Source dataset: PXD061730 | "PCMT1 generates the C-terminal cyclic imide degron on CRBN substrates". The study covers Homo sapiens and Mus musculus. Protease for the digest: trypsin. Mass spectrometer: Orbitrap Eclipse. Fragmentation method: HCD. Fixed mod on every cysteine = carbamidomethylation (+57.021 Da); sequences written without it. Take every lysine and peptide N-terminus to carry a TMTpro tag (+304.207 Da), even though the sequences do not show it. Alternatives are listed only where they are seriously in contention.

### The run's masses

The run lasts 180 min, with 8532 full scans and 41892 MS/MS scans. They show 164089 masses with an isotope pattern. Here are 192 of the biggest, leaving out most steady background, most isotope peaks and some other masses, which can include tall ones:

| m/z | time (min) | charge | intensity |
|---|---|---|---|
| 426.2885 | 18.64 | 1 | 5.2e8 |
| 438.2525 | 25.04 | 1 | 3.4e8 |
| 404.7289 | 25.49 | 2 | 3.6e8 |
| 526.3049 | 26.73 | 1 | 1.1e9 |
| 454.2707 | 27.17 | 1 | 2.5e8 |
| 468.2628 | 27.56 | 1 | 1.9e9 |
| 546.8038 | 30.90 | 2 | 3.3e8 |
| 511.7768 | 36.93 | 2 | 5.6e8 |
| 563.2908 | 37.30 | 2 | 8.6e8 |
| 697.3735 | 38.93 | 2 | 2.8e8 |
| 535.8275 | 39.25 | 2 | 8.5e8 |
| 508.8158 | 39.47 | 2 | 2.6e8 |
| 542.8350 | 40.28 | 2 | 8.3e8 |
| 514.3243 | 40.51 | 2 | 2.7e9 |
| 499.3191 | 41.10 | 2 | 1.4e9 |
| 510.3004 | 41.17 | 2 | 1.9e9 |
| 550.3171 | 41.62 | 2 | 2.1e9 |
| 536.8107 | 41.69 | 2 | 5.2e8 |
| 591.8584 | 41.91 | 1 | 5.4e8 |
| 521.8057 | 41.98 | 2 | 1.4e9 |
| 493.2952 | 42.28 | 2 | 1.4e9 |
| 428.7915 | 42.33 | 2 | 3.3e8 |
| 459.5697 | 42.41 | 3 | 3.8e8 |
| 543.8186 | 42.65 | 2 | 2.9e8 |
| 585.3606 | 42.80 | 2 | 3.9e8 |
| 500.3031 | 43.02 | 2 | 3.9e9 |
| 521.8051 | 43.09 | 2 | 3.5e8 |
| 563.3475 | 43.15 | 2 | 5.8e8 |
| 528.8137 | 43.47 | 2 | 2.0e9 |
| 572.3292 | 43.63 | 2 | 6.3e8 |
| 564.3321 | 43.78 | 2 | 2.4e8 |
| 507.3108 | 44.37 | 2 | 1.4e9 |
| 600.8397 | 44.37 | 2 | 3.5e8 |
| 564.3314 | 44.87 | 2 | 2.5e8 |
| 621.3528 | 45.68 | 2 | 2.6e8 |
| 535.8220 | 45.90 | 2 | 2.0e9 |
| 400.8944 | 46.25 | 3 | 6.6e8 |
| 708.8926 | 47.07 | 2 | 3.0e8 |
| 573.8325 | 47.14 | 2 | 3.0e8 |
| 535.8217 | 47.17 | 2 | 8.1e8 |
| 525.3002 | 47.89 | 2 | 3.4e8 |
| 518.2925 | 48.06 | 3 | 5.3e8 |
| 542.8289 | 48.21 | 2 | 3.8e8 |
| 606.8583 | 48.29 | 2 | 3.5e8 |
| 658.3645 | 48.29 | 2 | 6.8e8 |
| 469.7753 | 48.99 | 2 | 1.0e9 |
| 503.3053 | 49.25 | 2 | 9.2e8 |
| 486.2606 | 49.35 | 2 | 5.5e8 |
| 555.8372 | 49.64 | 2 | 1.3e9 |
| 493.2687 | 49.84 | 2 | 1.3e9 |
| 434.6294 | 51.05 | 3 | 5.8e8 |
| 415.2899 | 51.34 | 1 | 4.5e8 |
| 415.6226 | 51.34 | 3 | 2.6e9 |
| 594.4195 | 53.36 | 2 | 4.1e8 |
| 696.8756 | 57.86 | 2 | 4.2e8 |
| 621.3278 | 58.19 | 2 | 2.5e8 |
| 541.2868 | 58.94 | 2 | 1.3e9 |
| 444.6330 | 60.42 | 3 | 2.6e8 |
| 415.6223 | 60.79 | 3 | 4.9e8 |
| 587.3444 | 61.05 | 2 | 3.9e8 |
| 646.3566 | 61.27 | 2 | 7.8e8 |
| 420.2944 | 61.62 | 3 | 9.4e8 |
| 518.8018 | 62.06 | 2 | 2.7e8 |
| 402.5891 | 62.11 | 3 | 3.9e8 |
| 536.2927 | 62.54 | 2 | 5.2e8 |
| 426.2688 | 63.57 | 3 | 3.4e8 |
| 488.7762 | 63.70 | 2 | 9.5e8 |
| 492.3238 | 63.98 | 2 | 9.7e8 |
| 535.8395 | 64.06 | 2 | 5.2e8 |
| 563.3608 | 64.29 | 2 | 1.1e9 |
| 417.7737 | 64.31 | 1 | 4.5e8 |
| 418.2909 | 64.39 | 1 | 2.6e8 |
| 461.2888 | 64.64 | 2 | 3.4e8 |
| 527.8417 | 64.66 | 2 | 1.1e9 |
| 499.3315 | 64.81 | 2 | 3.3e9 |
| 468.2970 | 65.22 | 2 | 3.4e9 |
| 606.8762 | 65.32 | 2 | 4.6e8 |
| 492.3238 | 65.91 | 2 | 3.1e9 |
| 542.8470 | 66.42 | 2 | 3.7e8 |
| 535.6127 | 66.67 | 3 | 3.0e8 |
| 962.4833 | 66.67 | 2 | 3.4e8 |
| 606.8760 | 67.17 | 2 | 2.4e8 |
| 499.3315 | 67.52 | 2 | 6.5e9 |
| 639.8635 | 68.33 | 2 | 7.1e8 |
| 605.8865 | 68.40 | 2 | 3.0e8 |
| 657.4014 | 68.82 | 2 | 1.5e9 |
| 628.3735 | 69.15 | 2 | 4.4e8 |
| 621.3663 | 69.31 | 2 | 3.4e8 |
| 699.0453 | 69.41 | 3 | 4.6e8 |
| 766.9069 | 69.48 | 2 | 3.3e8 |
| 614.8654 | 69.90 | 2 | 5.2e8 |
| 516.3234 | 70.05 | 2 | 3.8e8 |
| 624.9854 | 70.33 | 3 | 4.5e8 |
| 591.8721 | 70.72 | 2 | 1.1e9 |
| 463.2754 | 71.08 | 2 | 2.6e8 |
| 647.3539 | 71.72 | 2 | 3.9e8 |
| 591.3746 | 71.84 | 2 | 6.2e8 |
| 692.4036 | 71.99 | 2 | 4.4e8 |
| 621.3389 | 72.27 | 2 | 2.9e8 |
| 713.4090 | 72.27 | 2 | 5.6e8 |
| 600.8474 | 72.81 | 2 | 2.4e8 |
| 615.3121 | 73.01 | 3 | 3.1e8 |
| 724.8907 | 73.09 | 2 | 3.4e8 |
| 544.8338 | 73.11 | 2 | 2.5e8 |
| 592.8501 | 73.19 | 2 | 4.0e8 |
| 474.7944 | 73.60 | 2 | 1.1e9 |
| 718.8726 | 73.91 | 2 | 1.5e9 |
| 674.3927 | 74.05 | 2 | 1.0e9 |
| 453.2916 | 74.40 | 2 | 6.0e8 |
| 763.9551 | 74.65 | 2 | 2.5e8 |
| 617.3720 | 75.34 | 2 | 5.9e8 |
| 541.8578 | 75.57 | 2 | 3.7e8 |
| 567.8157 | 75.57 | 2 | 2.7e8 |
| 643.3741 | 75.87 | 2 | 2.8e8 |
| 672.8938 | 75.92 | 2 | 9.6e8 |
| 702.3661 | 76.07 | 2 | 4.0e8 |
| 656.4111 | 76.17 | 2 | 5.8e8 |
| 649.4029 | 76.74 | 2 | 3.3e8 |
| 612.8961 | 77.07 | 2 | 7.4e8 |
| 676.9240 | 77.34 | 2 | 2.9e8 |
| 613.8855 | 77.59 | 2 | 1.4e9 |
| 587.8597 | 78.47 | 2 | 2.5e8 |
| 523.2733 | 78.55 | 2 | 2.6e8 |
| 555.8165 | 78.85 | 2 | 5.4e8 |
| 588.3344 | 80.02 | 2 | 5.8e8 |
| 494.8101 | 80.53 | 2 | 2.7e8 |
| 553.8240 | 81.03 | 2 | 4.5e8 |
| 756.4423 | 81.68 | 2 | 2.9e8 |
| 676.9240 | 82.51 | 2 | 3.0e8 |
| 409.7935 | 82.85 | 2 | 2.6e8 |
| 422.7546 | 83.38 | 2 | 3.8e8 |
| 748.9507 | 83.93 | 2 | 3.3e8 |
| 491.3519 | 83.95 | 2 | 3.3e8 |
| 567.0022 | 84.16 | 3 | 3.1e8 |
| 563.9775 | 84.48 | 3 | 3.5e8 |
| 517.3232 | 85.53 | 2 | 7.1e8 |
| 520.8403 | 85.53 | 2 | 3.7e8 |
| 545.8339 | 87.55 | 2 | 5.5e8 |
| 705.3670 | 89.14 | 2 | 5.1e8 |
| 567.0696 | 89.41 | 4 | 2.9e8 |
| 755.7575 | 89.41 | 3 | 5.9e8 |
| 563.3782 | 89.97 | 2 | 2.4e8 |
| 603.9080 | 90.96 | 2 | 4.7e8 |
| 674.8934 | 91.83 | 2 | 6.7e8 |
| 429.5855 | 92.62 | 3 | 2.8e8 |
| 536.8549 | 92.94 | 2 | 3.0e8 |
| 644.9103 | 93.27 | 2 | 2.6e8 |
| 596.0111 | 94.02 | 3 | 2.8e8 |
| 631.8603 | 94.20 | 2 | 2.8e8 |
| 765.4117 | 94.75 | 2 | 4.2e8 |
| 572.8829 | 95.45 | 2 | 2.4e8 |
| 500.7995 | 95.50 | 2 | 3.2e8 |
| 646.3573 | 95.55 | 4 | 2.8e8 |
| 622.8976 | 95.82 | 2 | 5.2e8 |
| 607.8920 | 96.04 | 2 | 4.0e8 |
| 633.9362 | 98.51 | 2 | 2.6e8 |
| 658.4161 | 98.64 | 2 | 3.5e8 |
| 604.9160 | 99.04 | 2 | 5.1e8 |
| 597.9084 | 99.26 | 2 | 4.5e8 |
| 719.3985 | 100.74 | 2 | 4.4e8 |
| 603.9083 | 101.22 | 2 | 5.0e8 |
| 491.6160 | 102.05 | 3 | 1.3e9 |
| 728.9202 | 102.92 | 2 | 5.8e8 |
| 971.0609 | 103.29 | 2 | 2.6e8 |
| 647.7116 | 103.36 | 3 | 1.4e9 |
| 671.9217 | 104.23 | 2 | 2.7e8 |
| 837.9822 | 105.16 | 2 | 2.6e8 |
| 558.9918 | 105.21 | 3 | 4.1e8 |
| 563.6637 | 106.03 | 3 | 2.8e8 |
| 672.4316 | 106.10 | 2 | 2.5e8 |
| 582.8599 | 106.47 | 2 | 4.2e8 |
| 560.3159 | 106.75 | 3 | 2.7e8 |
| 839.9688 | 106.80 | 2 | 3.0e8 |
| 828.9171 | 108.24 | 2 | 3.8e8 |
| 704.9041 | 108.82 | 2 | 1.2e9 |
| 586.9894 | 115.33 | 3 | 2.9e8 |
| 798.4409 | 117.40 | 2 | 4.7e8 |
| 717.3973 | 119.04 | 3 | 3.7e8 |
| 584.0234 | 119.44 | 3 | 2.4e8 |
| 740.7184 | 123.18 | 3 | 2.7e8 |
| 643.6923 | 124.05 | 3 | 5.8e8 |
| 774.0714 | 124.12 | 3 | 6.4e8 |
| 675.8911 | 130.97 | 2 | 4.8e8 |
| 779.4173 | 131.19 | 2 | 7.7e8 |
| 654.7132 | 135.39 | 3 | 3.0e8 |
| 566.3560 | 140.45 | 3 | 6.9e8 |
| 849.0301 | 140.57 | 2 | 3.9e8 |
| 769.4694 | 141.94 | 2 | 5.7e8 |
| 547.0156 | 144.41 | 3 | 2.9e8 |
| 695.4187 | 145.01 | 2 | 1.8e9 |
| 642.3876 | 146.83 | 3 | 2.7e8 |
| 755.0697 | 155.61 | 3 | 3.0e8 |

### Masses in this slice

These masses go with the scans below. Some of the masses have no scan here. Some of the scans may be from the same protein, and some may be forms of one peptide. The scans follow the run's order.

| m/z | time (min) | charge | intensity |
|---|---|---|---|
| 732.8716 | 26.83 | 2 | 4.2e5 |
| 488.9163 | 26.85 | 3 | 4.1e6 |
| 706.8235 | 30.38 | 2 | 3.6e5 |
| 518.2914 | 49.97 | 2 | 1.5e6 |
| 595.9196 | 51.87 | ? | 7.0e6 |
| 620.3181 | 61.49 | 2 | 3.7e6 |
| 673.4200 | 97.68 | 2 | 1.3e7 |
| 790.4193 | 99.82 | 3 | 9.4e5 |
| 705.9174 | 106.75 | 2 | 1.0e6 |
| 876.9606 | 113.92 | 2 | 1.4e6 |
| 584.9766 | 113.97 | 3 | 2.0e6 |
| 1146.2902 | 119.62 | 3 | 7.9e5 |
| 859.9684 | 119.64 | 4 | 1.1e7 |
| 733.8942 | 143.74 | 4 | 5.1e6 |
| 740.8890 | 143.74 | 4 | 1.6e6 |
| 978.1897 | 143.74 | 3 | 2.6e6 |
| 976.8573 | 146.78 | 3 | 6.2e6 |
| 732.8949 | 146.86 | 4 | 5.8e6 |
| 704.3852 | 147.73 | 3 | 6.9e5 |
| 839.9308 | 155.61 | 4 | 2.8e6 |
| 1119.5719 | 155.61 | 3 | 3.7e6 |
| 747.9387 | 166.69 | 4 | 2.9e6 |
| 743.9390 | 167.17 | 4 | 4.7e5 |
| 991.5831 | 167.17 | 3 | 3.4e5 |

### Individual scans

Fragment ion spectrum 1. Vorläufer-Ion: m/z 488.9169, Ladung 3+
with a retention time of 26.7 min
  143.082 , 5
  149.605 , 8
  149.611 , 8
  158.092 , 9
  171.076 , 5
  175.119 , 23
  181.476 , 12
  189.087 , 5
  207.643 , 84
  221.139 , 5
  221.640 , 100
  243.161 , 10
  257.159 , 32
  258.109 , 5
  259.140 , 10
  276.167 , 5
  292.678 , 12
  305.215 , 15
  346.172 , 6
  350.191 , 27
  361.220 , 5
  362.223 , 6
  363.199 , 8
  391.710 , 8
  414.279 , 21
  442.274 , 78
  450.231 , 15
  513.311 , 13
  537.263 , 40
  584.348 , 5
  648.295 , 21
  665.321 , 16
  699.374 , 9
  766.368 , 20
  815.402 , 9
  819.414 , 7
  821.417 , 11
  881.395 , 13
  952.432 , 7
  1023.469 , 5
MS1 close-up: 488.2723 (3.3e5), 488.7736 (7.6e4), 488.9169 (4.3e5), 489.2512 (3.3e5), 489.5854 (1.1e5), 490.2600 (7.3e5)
Possible sequences:
#1 HAADTQSSSTR: 0.99
Fragment ions: 143.08 [AA internal]; 158.09 [y1-NH3]; 171.08 [ST-H2O internal]; 175.12 [y1]; 189.09 [ST internal]; 221.64 [b1^2]; 257.16 [b2^2]; 258.11 [AAD internal]; 259.14 [y2-NH3]; 276.17 [y2]; 292.68 [b3^2]; 305.22 [whole tag]; 346.17 [y3-NH3]; 350.19 [b4^2]; 363.20 [y3]; 391.71 [b5-H2O^2]; 414.28 [a1]; 442.27 [b1]; 450.23 [y4]; 513.31 [b2]; 537.26 [y5]; 584.35 [b3]; 648.30 [y6-NH3]; 665.32 [y6]; 699.37 [b4]; 766.37 [y7]; 881.40 [y8]; 952.43 [y9]; 1023.47 [y10]

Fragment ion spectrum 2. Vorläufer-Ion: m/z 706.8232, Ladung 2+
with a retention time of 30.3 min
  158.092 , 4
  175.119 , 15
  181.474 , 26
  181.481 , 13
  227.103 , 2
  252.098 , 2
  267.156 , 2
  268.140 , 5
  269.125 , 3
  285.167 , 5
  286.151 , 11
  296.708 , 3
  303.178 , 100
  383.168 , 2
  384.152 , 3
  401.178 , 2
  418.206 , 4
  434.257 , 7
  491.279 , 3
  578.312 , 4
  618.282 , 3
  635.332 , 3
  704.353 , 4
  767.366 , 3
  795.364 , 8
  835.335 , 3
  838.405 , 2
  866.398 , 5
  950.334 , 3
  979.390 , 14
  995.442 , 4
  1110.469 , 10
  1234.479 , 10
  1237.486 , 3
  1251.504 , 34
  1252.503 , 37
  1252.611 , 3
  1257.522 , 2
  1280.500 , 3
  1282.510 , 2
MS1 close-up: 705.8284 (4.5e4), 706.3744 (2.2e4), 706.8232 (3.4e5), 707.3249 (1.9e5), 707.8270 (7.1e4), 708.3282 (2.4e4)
Possible sequences:
#1 EGSGCAEDQR: 0.99
Fragment ions: 158.09 [y1-NH3]; 175.12 [y1]; 285.17 [y2-H2O]; 286.15 [y2-NH3]; 303.18 [y2]; 401.18 [y3-NH3]; 418.21 [y3]; 434.26 [b1]; 491.28 [b2]; 578.31 [b3]; 618.28 [y5]; 635.33 [b4]; 767.37 [a5]; 795.36 [b5]; 835.34 [y7]; 838.41 [a6]; 866.40 [b6]; 979.39 [y9]; 995.44 [b7]; 1110.47 [b8]

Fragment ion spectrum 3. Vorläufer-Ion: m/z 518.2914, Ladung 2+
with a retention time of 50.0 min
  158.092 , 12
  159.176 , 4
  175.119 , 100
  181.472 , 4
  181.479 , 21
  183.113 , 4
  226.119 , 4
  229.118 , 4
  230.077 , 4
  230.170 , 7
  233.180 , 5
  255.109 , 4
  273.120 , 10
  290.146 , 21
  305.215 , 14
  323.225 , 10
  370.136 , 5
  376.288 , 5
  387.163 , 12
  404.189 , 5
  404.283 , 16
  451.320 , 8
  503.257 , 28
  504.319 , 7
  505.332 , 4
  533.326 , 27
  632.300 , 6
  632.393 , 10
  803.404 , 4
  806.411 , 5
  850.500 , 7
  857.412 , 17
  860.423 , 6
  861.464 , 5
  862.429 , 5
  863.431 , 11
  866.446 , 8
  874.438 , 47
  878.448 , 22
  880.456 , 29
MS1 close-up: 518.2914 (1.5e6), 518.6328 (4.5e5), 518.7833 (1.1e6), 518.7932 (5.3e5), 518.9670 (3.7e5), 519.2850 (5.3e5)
Possible sequences: none found

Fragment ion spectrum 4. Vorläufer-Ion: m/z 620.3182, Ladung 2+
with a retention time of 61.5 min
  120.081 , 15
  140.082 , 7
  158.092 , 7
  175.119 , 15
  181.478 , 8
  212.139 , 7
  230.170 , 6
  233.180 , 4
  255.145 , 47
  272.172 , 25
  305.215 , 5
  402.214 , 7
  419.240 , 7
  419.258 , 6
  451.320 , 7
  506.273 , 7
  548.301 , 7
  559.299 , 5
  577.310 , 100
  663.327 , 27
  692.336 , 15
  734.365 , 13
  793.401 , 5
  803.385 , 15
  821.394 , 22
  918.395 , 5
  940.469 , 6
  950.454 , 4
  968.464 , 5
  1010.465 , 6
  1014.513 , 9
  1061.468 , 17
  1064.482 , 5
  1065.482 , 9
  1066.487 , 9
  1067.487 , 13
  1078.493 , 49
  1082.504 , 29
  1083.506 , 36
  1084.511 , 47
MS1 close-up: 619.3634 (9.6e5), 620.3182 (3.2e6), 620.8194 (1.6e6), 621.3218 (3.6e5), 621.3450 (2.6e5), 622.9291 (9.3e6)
Possible sequences:
#1 NEN[Deamidated]ASFPR: 0.99
Fragment ions: 120.08 [immonium F]; 158.09 [y1-NH3]; 175.12 [y1]; 255.15 [y2-NH3]; 272.17 [y2]; 305.22 [whole tag]; 402.21 [y3-NH3]; 419.24 [y3]; 419.26 [b1]; 506.27 [y4]; 548.30 [b2]; 559.30 [y5-H2O]; 577.31 [y5]; 663.33 [b3]; 692.34 [y6]; 734.37 [b4]; 793.40 [a5]; 803.39 [b5-H2O]; 821.39 [b5]; 940.47 [a6]; 950.45 [b6-H2O]; 968.46 [b6]

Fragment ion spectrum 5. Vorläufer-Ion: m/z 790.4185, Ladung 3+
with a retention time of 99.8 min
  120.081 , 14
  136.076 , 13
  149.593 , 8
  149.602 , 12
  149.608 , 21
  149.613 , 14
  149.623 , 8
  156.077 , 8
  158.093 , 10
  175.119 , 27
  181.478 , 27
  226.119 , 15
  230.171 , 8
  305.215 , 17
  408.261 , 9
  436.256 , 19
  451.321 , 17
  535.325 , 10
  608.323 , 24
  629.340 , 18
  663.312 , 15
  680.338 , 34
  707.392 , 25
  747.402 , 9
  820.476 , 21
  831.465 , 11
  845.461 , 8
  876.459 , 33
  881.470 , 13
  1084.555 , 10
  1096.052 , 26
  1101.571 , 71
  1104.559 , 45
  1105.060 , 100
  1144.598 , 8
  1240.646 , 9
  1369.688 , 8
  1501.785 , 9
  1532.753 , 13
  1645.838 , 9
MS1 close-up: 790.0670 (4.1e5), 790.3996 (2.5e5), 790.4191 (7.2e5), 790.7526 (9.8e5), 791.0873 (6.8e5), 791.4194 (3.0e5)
Possible sequences:
#1 SSEVLYERPQPVPSFSSR: 0.90
Fragment ions: 120.08 [immonium F]; 136.08 [immonium Y]; 158.09 [y1-NH3]; 175.12 [y1]; 226.12 [PQ internal]; 305.22 [whole tag]; 608.32 [b3]; 629.34 [y11^2]; 663.31 [y6-NH3]; 680.34 [y6]; 707.39 [b4]; 747.40 [b10^2]; 820.48 [b5]; 845.46 [b12^2]; 876.46 [y8]; 881.47 [y15^2]; 1084.56 [y10-NH3]; 1101.57 [y10]; 1240.65 [y11-NH3]; 1369.69 [y12-NH3]; 1532.75 [y13-NH3]; 1645.84 [y14-NH3]

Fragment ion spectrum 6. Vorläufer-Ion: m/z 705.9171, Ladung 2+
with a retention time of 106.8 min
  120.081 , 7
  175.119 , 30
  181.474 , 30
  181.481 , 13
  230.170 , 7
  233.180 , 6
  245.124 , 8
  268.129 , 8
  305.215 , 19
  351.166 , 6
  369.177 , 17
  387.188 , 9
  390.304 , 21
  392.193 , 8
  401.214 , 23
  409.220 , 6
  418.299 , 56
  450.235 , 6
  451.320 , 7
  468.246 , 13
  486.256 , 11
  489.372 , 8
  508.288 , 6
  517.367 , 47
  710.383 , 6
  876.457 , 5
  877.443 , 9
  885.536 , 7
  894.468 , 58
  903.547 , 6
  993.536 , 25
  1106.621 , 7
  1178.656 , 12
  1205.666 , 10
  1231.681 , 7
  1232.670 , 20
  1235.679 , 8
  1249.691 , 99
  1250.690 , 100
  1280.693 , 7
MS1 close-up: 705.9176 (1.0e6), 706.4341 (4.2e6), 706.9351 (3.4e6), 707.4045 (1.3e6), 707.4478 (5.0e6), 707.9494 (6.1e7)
Possible sequences:
#1 LVPSTTVFSR: 0.99
Fragment ions: 120.08 [immonium F]; 175.12 [y1]; 245.12 [y2-NH3]; 305.22 [whole tag]; 387.19 [PSTT internal]; 390.30 [a1]; 392.19 [y3-NH3]; 409.22 [y3]; 418.30 [b1]; 486.26 [PSTTV internal]; 489.37 [a2]; 508.29 [y4]; 517.37 [b2]; 710.38 [y6]; 876.46 [y8-H2O]; 877.44 [y8-NH3]; 885.54 [b6-H2O]; 894.47 [y8]; 903.55 [b6]; 993.54 [y9]

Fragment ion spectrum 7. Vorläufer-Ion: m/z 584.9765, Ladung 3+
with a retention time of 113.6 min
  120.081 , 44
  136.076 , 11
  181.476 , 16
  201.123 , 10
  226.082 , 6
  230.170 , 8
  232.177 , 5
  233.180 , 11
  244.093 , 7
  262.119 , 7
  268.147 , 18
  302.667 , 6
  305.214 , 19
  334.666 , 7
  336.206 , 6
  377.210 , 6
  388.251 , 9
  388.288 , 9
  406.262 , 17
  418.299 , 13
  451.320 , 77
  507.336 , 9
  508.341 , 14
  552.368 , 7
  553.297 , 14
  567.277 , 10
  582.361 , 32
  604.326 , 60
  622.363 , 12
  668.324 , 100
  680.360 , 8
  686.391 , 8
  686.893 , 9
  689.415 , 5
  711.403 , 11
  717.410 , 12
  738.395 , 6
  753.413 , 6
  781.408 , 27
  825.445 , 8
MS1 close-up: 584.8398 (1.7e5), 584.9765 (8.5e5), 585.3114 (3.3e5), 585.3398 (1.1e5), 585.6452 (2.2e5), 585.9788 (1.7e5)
Possible sequences:
#1 TM[Oxidation]DIFNEMK: 0.99
Fragment ions: 120.08 [immonium F]; 226.08 [NE-H2O internal]; 244.09 [NE internal]; 262.12 [FN internal]; 305.21 [whole tag]; 406.26 [b1]; 451.32 [y1]; 553.30 [b2]; 582.36 [y2]; 604.33 [b3-CH4SO]; 668.32 [b3]; 711.40 [y3]; 717.41 [b4-CH4SO]; 753.41 [a4]; 781.41 [b4]; 825.45 [y4]

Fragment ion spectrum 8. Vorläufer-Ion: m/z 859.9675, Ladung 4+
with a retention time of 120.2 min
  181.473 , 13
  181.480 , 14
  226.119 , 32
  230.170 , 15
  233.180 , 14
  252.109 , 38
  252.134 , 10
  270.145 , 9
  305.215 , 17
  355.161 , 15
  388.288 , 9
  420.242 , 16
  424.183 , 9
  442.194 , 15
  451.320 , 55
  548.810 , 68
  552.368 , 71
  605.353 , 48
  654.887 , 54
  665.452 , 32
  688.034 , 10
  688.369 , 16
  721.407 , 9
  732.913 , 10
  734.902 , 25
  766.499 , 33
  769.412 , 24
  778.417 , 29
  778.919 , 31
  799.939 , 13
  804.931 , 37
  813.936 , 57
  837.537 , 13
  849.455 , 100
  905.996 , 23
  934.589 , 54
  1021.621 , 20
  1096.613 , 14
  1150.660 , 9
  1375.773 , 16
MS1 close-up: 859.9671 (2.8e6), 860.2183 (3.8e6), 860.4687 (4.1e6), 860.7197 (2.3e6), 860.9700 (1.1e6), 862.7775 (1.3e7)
Possible sequences:
#1 DKEDLVCSAALHNPQESPATLTK: 0.99
Fragment ions: 226.12 [PQ internal]; 252.11 [HN internal]; 252.13 [PAT-H2O internal]; 270.15 [PAT internal]; 305.22 [whole tag]; 355.16 [PQE internal]; 420.24 [b1]; 442.19 [PQES internal]; 451.32 [y1]; 548.81 [b4^2]; 552.37 [y2]; 605.35 [b5^2]; 654.89 [b6^2]; 665.45 [y3]; 688.03 [b13^3]; 688.37 [b13^3 iso1]; 734.90 [b7^2]; 766.50 [y4]; 769.41 [b8-H2O^2]; 778.42 [b8^2]; 778.92 [b8^2 iso1]; 804.93 [b9-H2O^2]; 813.94 [b9^2]; 837.54 [y5]; 849.46 [b10^2]; 906.00 [b11^2]; 934.59 [y6]; 1021.62 [y7]; 1096.61 [b4]; 1150.66 [y8]; 1375.77 [y10]

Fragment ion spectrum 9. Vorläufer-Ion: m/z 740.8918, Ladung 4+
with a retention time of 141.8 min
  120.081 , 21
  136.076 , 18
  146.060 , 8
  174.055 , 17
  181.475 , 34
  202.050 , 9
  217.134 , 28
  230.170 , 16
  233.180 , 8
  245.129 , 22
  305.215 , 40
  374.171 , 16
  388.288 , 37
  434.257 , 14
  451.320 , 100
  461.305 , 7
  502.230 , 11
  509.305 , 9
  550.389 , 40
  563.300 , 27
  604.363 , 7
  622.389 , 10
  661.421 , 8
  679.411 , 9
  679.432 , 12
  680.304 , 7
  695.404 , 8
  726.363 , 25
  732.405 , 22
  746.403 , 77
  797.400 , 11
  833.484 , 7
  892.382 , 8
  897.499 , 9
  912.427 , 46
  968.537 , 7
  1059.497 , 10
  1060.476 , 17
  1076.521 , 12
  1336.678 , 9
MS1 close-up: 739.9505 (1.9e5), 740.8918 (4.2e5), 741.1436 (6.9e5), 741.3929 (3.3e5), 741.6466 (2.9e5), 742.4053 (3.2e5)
Possible sequences:
#1 EEYADFKPFEQAW[Dioxidation]EVK: 0.90
Fragment ions: 120.08 [immonium F]; 136.08 [immonium Y]; 217.13 [PF-CO internal]; 245.13 [PF internal]; 305.22 [whole tag]; 374.17 [PFE internal]; 434.26 [b1]; 451.32 [y1]; 502.23 [PFEQ internal]; 550.39 [y2]; 563.30 [b2]; 661.42 [y3-H2O]; 679.43 [y3]; 695.40 [DFK internal]; 726.36 [b3]; 746.40 [b7^2]; 797.40 [b4]; 897.50 [y4]; 912.43 [b5]; 968.54 [y5]; 1059.50 [b6]

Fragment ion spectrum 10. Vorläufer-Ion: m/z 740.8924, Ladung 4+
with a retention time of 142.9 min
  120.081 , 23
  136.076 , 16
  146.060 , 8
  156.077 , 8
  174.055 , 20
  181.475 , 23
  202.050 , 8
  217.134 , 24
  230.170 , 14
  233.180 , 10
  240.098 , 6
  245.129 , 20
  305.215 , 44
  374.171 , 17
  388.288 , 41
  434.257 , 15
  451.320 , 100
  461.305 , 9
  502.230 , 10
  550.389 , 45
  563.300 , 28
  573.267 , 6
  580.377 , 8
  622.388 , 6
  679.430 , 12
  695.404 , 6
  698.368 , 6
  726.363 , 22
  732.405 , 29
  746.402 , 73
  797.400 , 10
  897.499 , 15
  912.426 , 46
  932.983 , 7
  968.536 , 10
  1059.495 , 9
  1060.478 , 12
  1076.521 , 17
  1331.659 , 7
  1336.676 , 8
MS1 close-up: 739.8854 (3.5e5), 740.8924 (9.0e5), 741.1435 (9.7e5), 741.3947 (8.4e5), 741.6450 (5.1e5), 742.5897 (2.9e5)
Same precursor as scan 9. The peaks in common include scan 9's b5, b6, b7^2, y1, y2, y3, y4 and y5.
Possible sequences:
#1 EEYADFKPFEQAW[Dioxidation]EVK: 0.90
Fragment ions: 120.08 [immonium F]; 136.08 [immonium Y]; 217.13 [PF-CO internal]; 245.13 [PF internal]; 305.22 [whole tag]; 374.17 [PFE internal]; 434.26 [b1]; 451.32 [y1]; 502.23 [PFEQ internal]; 550.39 [y2]; 563.30 [b2]; 573.27 [PFEQA internal]; 580.38 [FK internal]; 679.43 [y3]; 695.40 [DFK internal]; 698.37 [a3]; 726.36 [b3]; 746.40 [b7^2]; 797.40 [b4]; 897.50 [y4]; 912.43 [b5]; 932.98 [b10^2]; 968.54 [y5]; 1059.50 [b6]

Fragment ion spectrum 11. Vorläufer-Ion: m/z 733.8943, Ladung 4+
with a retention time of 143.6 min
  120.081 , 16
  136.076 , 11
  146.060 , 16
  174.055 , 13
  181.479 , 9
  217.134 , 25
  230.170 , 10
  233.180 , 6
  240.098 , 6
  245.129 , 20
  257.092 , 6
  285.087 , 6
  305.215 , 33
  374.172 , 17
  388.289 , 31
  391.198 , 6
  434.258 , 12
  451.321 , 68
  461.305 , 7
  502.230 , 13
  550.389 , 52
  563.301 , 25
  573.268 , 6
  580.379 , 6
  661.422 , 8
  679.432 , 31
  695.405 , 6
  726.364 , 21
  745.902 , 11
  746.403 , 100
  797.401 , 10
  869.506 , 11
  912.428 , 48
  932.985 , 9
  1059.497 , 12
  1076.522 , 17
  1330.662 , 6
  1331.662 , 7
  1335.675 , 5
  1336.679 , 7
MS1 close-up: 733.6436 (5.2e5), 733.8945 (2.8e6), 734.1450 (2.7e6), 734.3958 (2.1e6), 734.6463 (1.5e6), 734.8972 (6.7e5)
Against scan 9, the neutral mass is about 27.99 Da lighter. Shared peaks include scan 9's b3, b4, b5, b6, b7^2, y1, y2 and y3. Shifted by that mass: that scan's y4 to 869.51.
Possible sequences:
#1 EEYADFKPFEQAW[Trp->Kynurenin]EVK: 0.90
Fragment ions: 120.08 [immonium F]; 136.08 [immonium Y]; 217.13 [PF-CO internal]; 245.13 [PF internal]; 305.22 [whole tag]; 374.17 [PFE internal]; 434.26 [b1]; 451.32 [y1]; 502.23 [PFEQ internal]; 550.39 [y2]; 563.30 [b2]; 573.27 [PFEQA internal]; 580.38 [FK internal]; 661.42 [y3-H2O]; 679.43 [y3]; 695.41 [DFK internal]; 726.36 [b3]; 746.40 [b7^2]; 797.40 [b4]; 869.51 [y4]; 912.43 [b5]; 932.99 [b10^2]; 1059.50 [b6]

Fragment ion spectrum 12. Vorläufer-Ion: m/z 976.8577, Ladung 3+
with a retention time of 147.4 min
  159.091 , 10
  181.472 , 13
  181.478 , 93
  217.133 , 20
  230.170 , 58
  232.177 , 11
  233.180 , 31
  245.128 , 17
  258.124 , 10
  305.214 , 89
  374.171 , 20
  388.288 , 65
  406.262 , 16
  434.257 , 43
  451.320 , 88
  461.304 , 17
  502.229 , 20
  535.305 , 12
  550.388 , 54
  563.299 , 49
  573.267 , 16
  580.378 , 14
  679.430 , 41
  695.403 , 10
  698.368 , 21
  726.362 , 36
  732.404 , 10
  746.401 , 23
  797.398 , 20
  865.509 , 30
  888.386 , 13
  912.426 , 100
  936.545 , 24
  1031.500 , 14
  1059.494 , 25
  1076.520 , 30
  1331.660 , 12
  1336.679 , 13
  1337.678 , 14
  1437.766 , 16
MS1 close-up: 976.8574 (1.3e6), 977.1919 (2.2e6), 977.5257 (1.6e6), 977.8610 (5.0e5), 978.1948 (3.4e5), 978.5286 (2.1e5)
Relative to scan 11, the neutral mass is about 4.00 Da lighter. Shared peaks include that scan's b3, b4, b5, b6, b7^2, y1, y2 and y3. Moved by the same mass: that scan's y4 to 865.51.
Possible sequences:
#1 EEYADFKPFEQAWEVK: 0.99
Fragment ions: 159.09 [immonium W]; 217.13 [PF-CO internal]; 245.13 [PF internal]; 258.12 [AW internal]; 305.21 [whole tag]; 374.17 [PFE internal]; 406.26 [a1]; 434.26 [b1]; 451.32 [y1]; 502.23 [PFEQ internal]; 535.31 [a2]; 550.39 [y2]; 563.30 [b2]; 573.27 [PFEQA internal]; 580.38 [FK internal]; 679.43 [y3]; 695.40 [DFK internal]; 698.37 [a3]; 726.36 [b3]; 746.40 [b7^2]; 797.40 [b4]; 865.51 [y4]; 912.43 [b5]; 936.55 [y5]; 1031.50 [a6]; 1059.49 [b6]; 1437.77 [y9]

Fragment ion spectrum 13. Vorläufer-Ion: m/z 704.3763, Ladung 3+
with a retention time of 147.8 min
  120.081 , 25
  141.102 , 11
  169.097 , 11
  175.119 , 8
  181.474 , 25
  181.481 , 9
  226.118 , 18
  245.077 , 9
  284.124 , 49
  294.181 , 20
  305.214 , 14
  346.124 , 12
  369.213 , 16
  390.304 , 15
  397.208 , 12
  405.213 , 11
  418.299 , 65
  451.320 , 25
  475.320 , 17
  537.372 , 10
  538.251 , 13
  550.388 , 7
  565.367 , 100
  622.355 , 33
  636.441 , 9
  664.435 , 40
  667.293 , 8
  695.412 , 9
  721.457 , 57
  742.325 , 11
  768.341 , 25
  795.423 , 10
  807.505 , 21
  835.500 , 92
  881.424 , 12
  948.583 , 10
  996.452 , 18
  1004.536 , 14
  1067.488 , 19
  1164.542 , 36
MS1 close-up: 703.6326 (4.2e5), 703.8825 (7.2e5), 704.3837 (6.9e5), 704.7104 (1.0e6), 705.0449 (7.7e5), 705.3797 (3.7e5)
Possible sequences: unknown

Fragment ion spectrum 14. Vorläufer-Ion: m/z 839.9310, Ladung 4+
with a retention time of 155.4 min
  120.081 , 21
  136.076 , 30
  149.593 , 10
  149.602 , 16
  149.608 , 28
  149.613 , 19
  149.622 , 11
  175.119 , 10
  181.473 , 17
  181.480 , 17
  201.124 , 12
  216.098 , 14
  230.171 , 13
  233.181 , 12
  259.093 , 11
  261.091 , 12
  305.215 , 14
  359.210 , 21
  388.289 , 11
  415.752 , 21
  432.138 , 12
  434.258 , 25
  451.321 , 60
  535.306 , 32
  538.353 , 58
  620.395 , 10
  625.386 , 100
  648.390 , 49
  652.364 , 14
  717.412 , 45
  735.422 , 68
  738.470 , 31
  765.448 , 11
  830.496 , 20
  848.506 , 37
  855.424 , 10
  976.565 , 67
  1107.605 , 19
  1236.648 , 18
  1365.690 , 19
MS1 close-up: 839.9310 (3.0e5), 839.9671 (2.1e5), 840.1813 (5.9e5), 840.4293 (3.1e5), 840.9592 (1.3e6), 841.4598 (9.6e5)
Possible sequences:
#1 ETISLQMEEFNTAIYSNDDLLSSK: 0.99
Fragment ions: 120.08 [immonium F]; 136.08 [immonium Y]; 201.12 [IS internal]; 216.10 [NT internal]; 259.09 [EE internal]; 261.09 [ME internal]; 305.22 [whole tag]; 432.14 [SNDD internal]; 434.26 [b1]; 451.32 [y1]; 535.31 [b2]; 538.35 [y2]; 620.40 [a3]; 625.39 [y3]; 648.39 [b3]; 717.41 [b4-H2O]; 735.42 [b4]; 738.47 [y4]; 830.50 [b5-H2O]; 848.51 [b5]; 976.57 [b6]; 1107.61 [b7]; 1236.65 [b8]; 1365.69 [b9]

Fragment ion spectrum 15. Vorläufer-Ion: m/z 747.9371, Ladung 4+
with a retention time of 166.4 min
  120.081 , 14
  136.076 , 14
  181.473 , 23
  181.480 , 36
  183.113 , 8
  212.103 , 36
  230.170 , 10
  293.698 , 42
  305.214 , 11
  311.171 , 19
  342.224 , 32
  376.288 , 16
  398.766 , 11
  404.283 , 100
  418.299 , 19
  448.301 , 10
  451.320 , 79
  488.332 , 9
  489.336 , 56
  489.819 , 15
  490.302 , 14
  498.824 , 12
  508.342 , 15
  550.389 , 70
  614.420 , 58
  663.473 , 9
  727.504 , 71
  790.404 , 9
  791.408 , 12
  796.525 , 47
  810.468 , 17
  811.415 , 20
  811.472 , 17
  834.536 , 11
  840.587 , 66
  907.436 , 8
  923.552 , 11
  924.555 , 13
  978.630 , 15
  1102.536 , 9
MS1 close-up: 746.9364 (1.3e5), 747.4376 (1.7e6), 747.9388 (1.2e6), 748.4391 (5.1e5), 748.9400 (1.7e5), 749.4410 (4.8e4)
Possible sequences:
#1 VPLLLPNVSALESQIEM[Oxidation]GNIVK: 0.85
#2 none of these: 0.15
Fragment ions: 212.10 [PN internal]; 305.21 [whole tag]; 311.17 [PNV internal]; 376.29 [a1]; 404.28 [b1]; 451.32 [y1]; 550.39 [y2]; 614.42 [b3]; 663.47 [y3]; 727.50 [b4]; 834.54 [y5]; 840.59 [b5]

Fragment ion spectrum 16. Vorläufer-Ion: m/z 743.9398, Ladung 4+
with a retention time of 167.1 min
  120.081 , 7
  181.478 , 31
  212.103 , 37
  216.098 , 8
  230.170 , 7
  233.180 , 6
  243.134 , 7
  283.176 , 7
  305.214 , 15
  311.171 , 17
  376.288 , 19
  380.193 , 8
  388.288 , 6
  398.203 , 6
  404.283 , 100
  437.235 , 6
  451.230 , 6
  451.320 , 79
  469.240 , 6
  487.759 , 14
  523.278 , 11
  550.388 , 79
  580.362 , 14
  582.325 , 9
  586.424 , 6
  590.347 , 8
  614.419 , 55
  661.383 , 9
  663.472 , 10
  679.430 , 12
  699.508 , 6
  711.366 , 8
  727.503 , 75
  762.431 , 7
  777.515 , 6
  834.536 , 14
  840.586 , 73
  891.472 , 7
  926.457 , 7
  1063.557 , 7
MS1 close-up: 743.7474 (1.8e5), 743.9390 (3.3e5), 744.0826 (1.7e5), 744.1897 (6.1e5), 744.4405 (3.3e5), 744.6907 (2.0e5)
Relative to scan 15, the neutral mass is about 15.99 Da lighter. The peaks in common include scan 15's b1, b3, b4, b5, y1, y2, y3 and y5.
Possible sequences:
#1 VPLLLPNVSALESQIEMGNIVK: 0.90
Fragment ions: 212.10 [PN internal]; 216.10 [SQ internal]; 243.13 [LE internal]; 305.21 [whole tag]; 311.17 [PNV internal]; 376.29 [a1]; 398.20 [PNVS internal]; 404.28 [b1]; 451.32 [y1]; 469.24 [PNVSA internal]; 550.39 [y2]; 582.33 [PNVSAL internal]; 586.42 [a3]; 614.42 [b3]; 663.47 [y3]; 699.51 [a4]; 727.50 [b4]; 777.52 [y4]; 834.54 [y5]; 840.59 [b5]

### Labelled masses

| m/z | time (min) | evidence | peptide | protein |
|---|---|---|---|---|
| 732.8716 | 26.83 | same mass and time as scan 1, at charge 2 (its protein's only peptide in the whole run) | HAADTQSSSTR | Dlgap2 (rests on one peptide) |
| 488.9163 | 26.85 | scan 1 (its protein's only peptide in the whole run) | HAADTQSSSTR | Dlgap2 (rests on one peptide) |
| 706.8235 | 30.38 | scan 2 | EGSGCAEDQR | Exph5 |
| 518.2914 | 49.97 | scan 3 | unknown | - |
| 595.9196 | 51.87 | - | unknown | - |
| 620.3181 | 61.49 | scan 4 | NEN[Deamidated]ASFPR | Rtn4 |
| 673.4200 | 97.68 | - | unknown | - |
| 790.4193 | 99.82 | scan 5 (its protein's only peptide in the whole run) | SSEVLYERPQPVPSFSSR | Ccdc120 (rests on one peptide) |
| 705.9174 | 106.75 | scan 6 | LVPSTTVFSR | Exph5 |
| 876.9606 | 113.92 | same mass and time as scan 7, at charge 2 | TM[Oxidation]DIFNEMK | Rtn4 |
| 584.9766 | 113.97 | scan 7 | TM[Oxidation]DIFNEMK | Rtn4 |
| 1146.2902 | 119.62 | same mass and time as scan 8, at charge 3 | DKEDLVCSAALHNPQESPATLTK | Rtn4 |
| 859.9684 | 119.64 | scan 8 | DKEDLVCSAALHNPQESPATLTK | Rtn4 |
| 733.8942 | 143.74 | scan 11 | EEYADFKPFEQAW[Trp->Kynurenin]EVK | Rtn4 |
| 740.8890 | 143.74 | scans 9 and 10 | EEYADFKPFEQAW[Dioxidation]EVK | Rtn4 |
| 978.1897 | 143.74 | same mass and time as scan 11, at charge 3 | EEYADFKPFEQAW[Trp->Kynurenin]EVK | Rtn4 |
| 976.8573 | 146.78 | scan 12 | EEYADFKPFEQAWEVK | Rtn4 |
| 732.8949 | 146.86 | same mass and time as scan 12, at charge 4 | EEYADFKPFEQAWEVK | Rtn4 |
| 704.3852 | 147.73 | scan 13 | unknown | - |
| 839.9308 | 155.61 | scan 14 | ETISLQMEEFNTAIYSNDDLLSSK | Rtn4 |
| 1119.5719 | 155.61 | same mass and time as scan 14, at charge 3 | ETISLQMEEFNTAIYSNDDLLSSK | Rtn4 |
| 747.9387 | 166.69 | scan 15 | VPLLLPNVSALESQIEM[Oxidation]GNIVK | Rtn4 |
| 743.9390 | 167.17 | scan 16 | VPLLLPNVSALESQIEMGNIVK | Rtn4 |
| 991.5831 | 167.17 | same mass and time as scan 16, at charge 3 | VPLLLPNVSALESQIEMGNIVK | Rtn4 |

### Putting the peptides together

- Scans 2 and 6: 2 peptides of Exophilin-5 (Exph5, Q0VAV2). These scans cover residues 903-912 and 998-1007 of its 1960 residues.
- Scans 4, 7, 8, 9, 10, 11, 12, 14, 15 and 16: 6 peptides of Reticulon-4 (Rtn4, Q99P72). These scans cover residues 313-335, 348-356, 365-380, 422-429, 802-825 and 918-939 of its 1162 residues.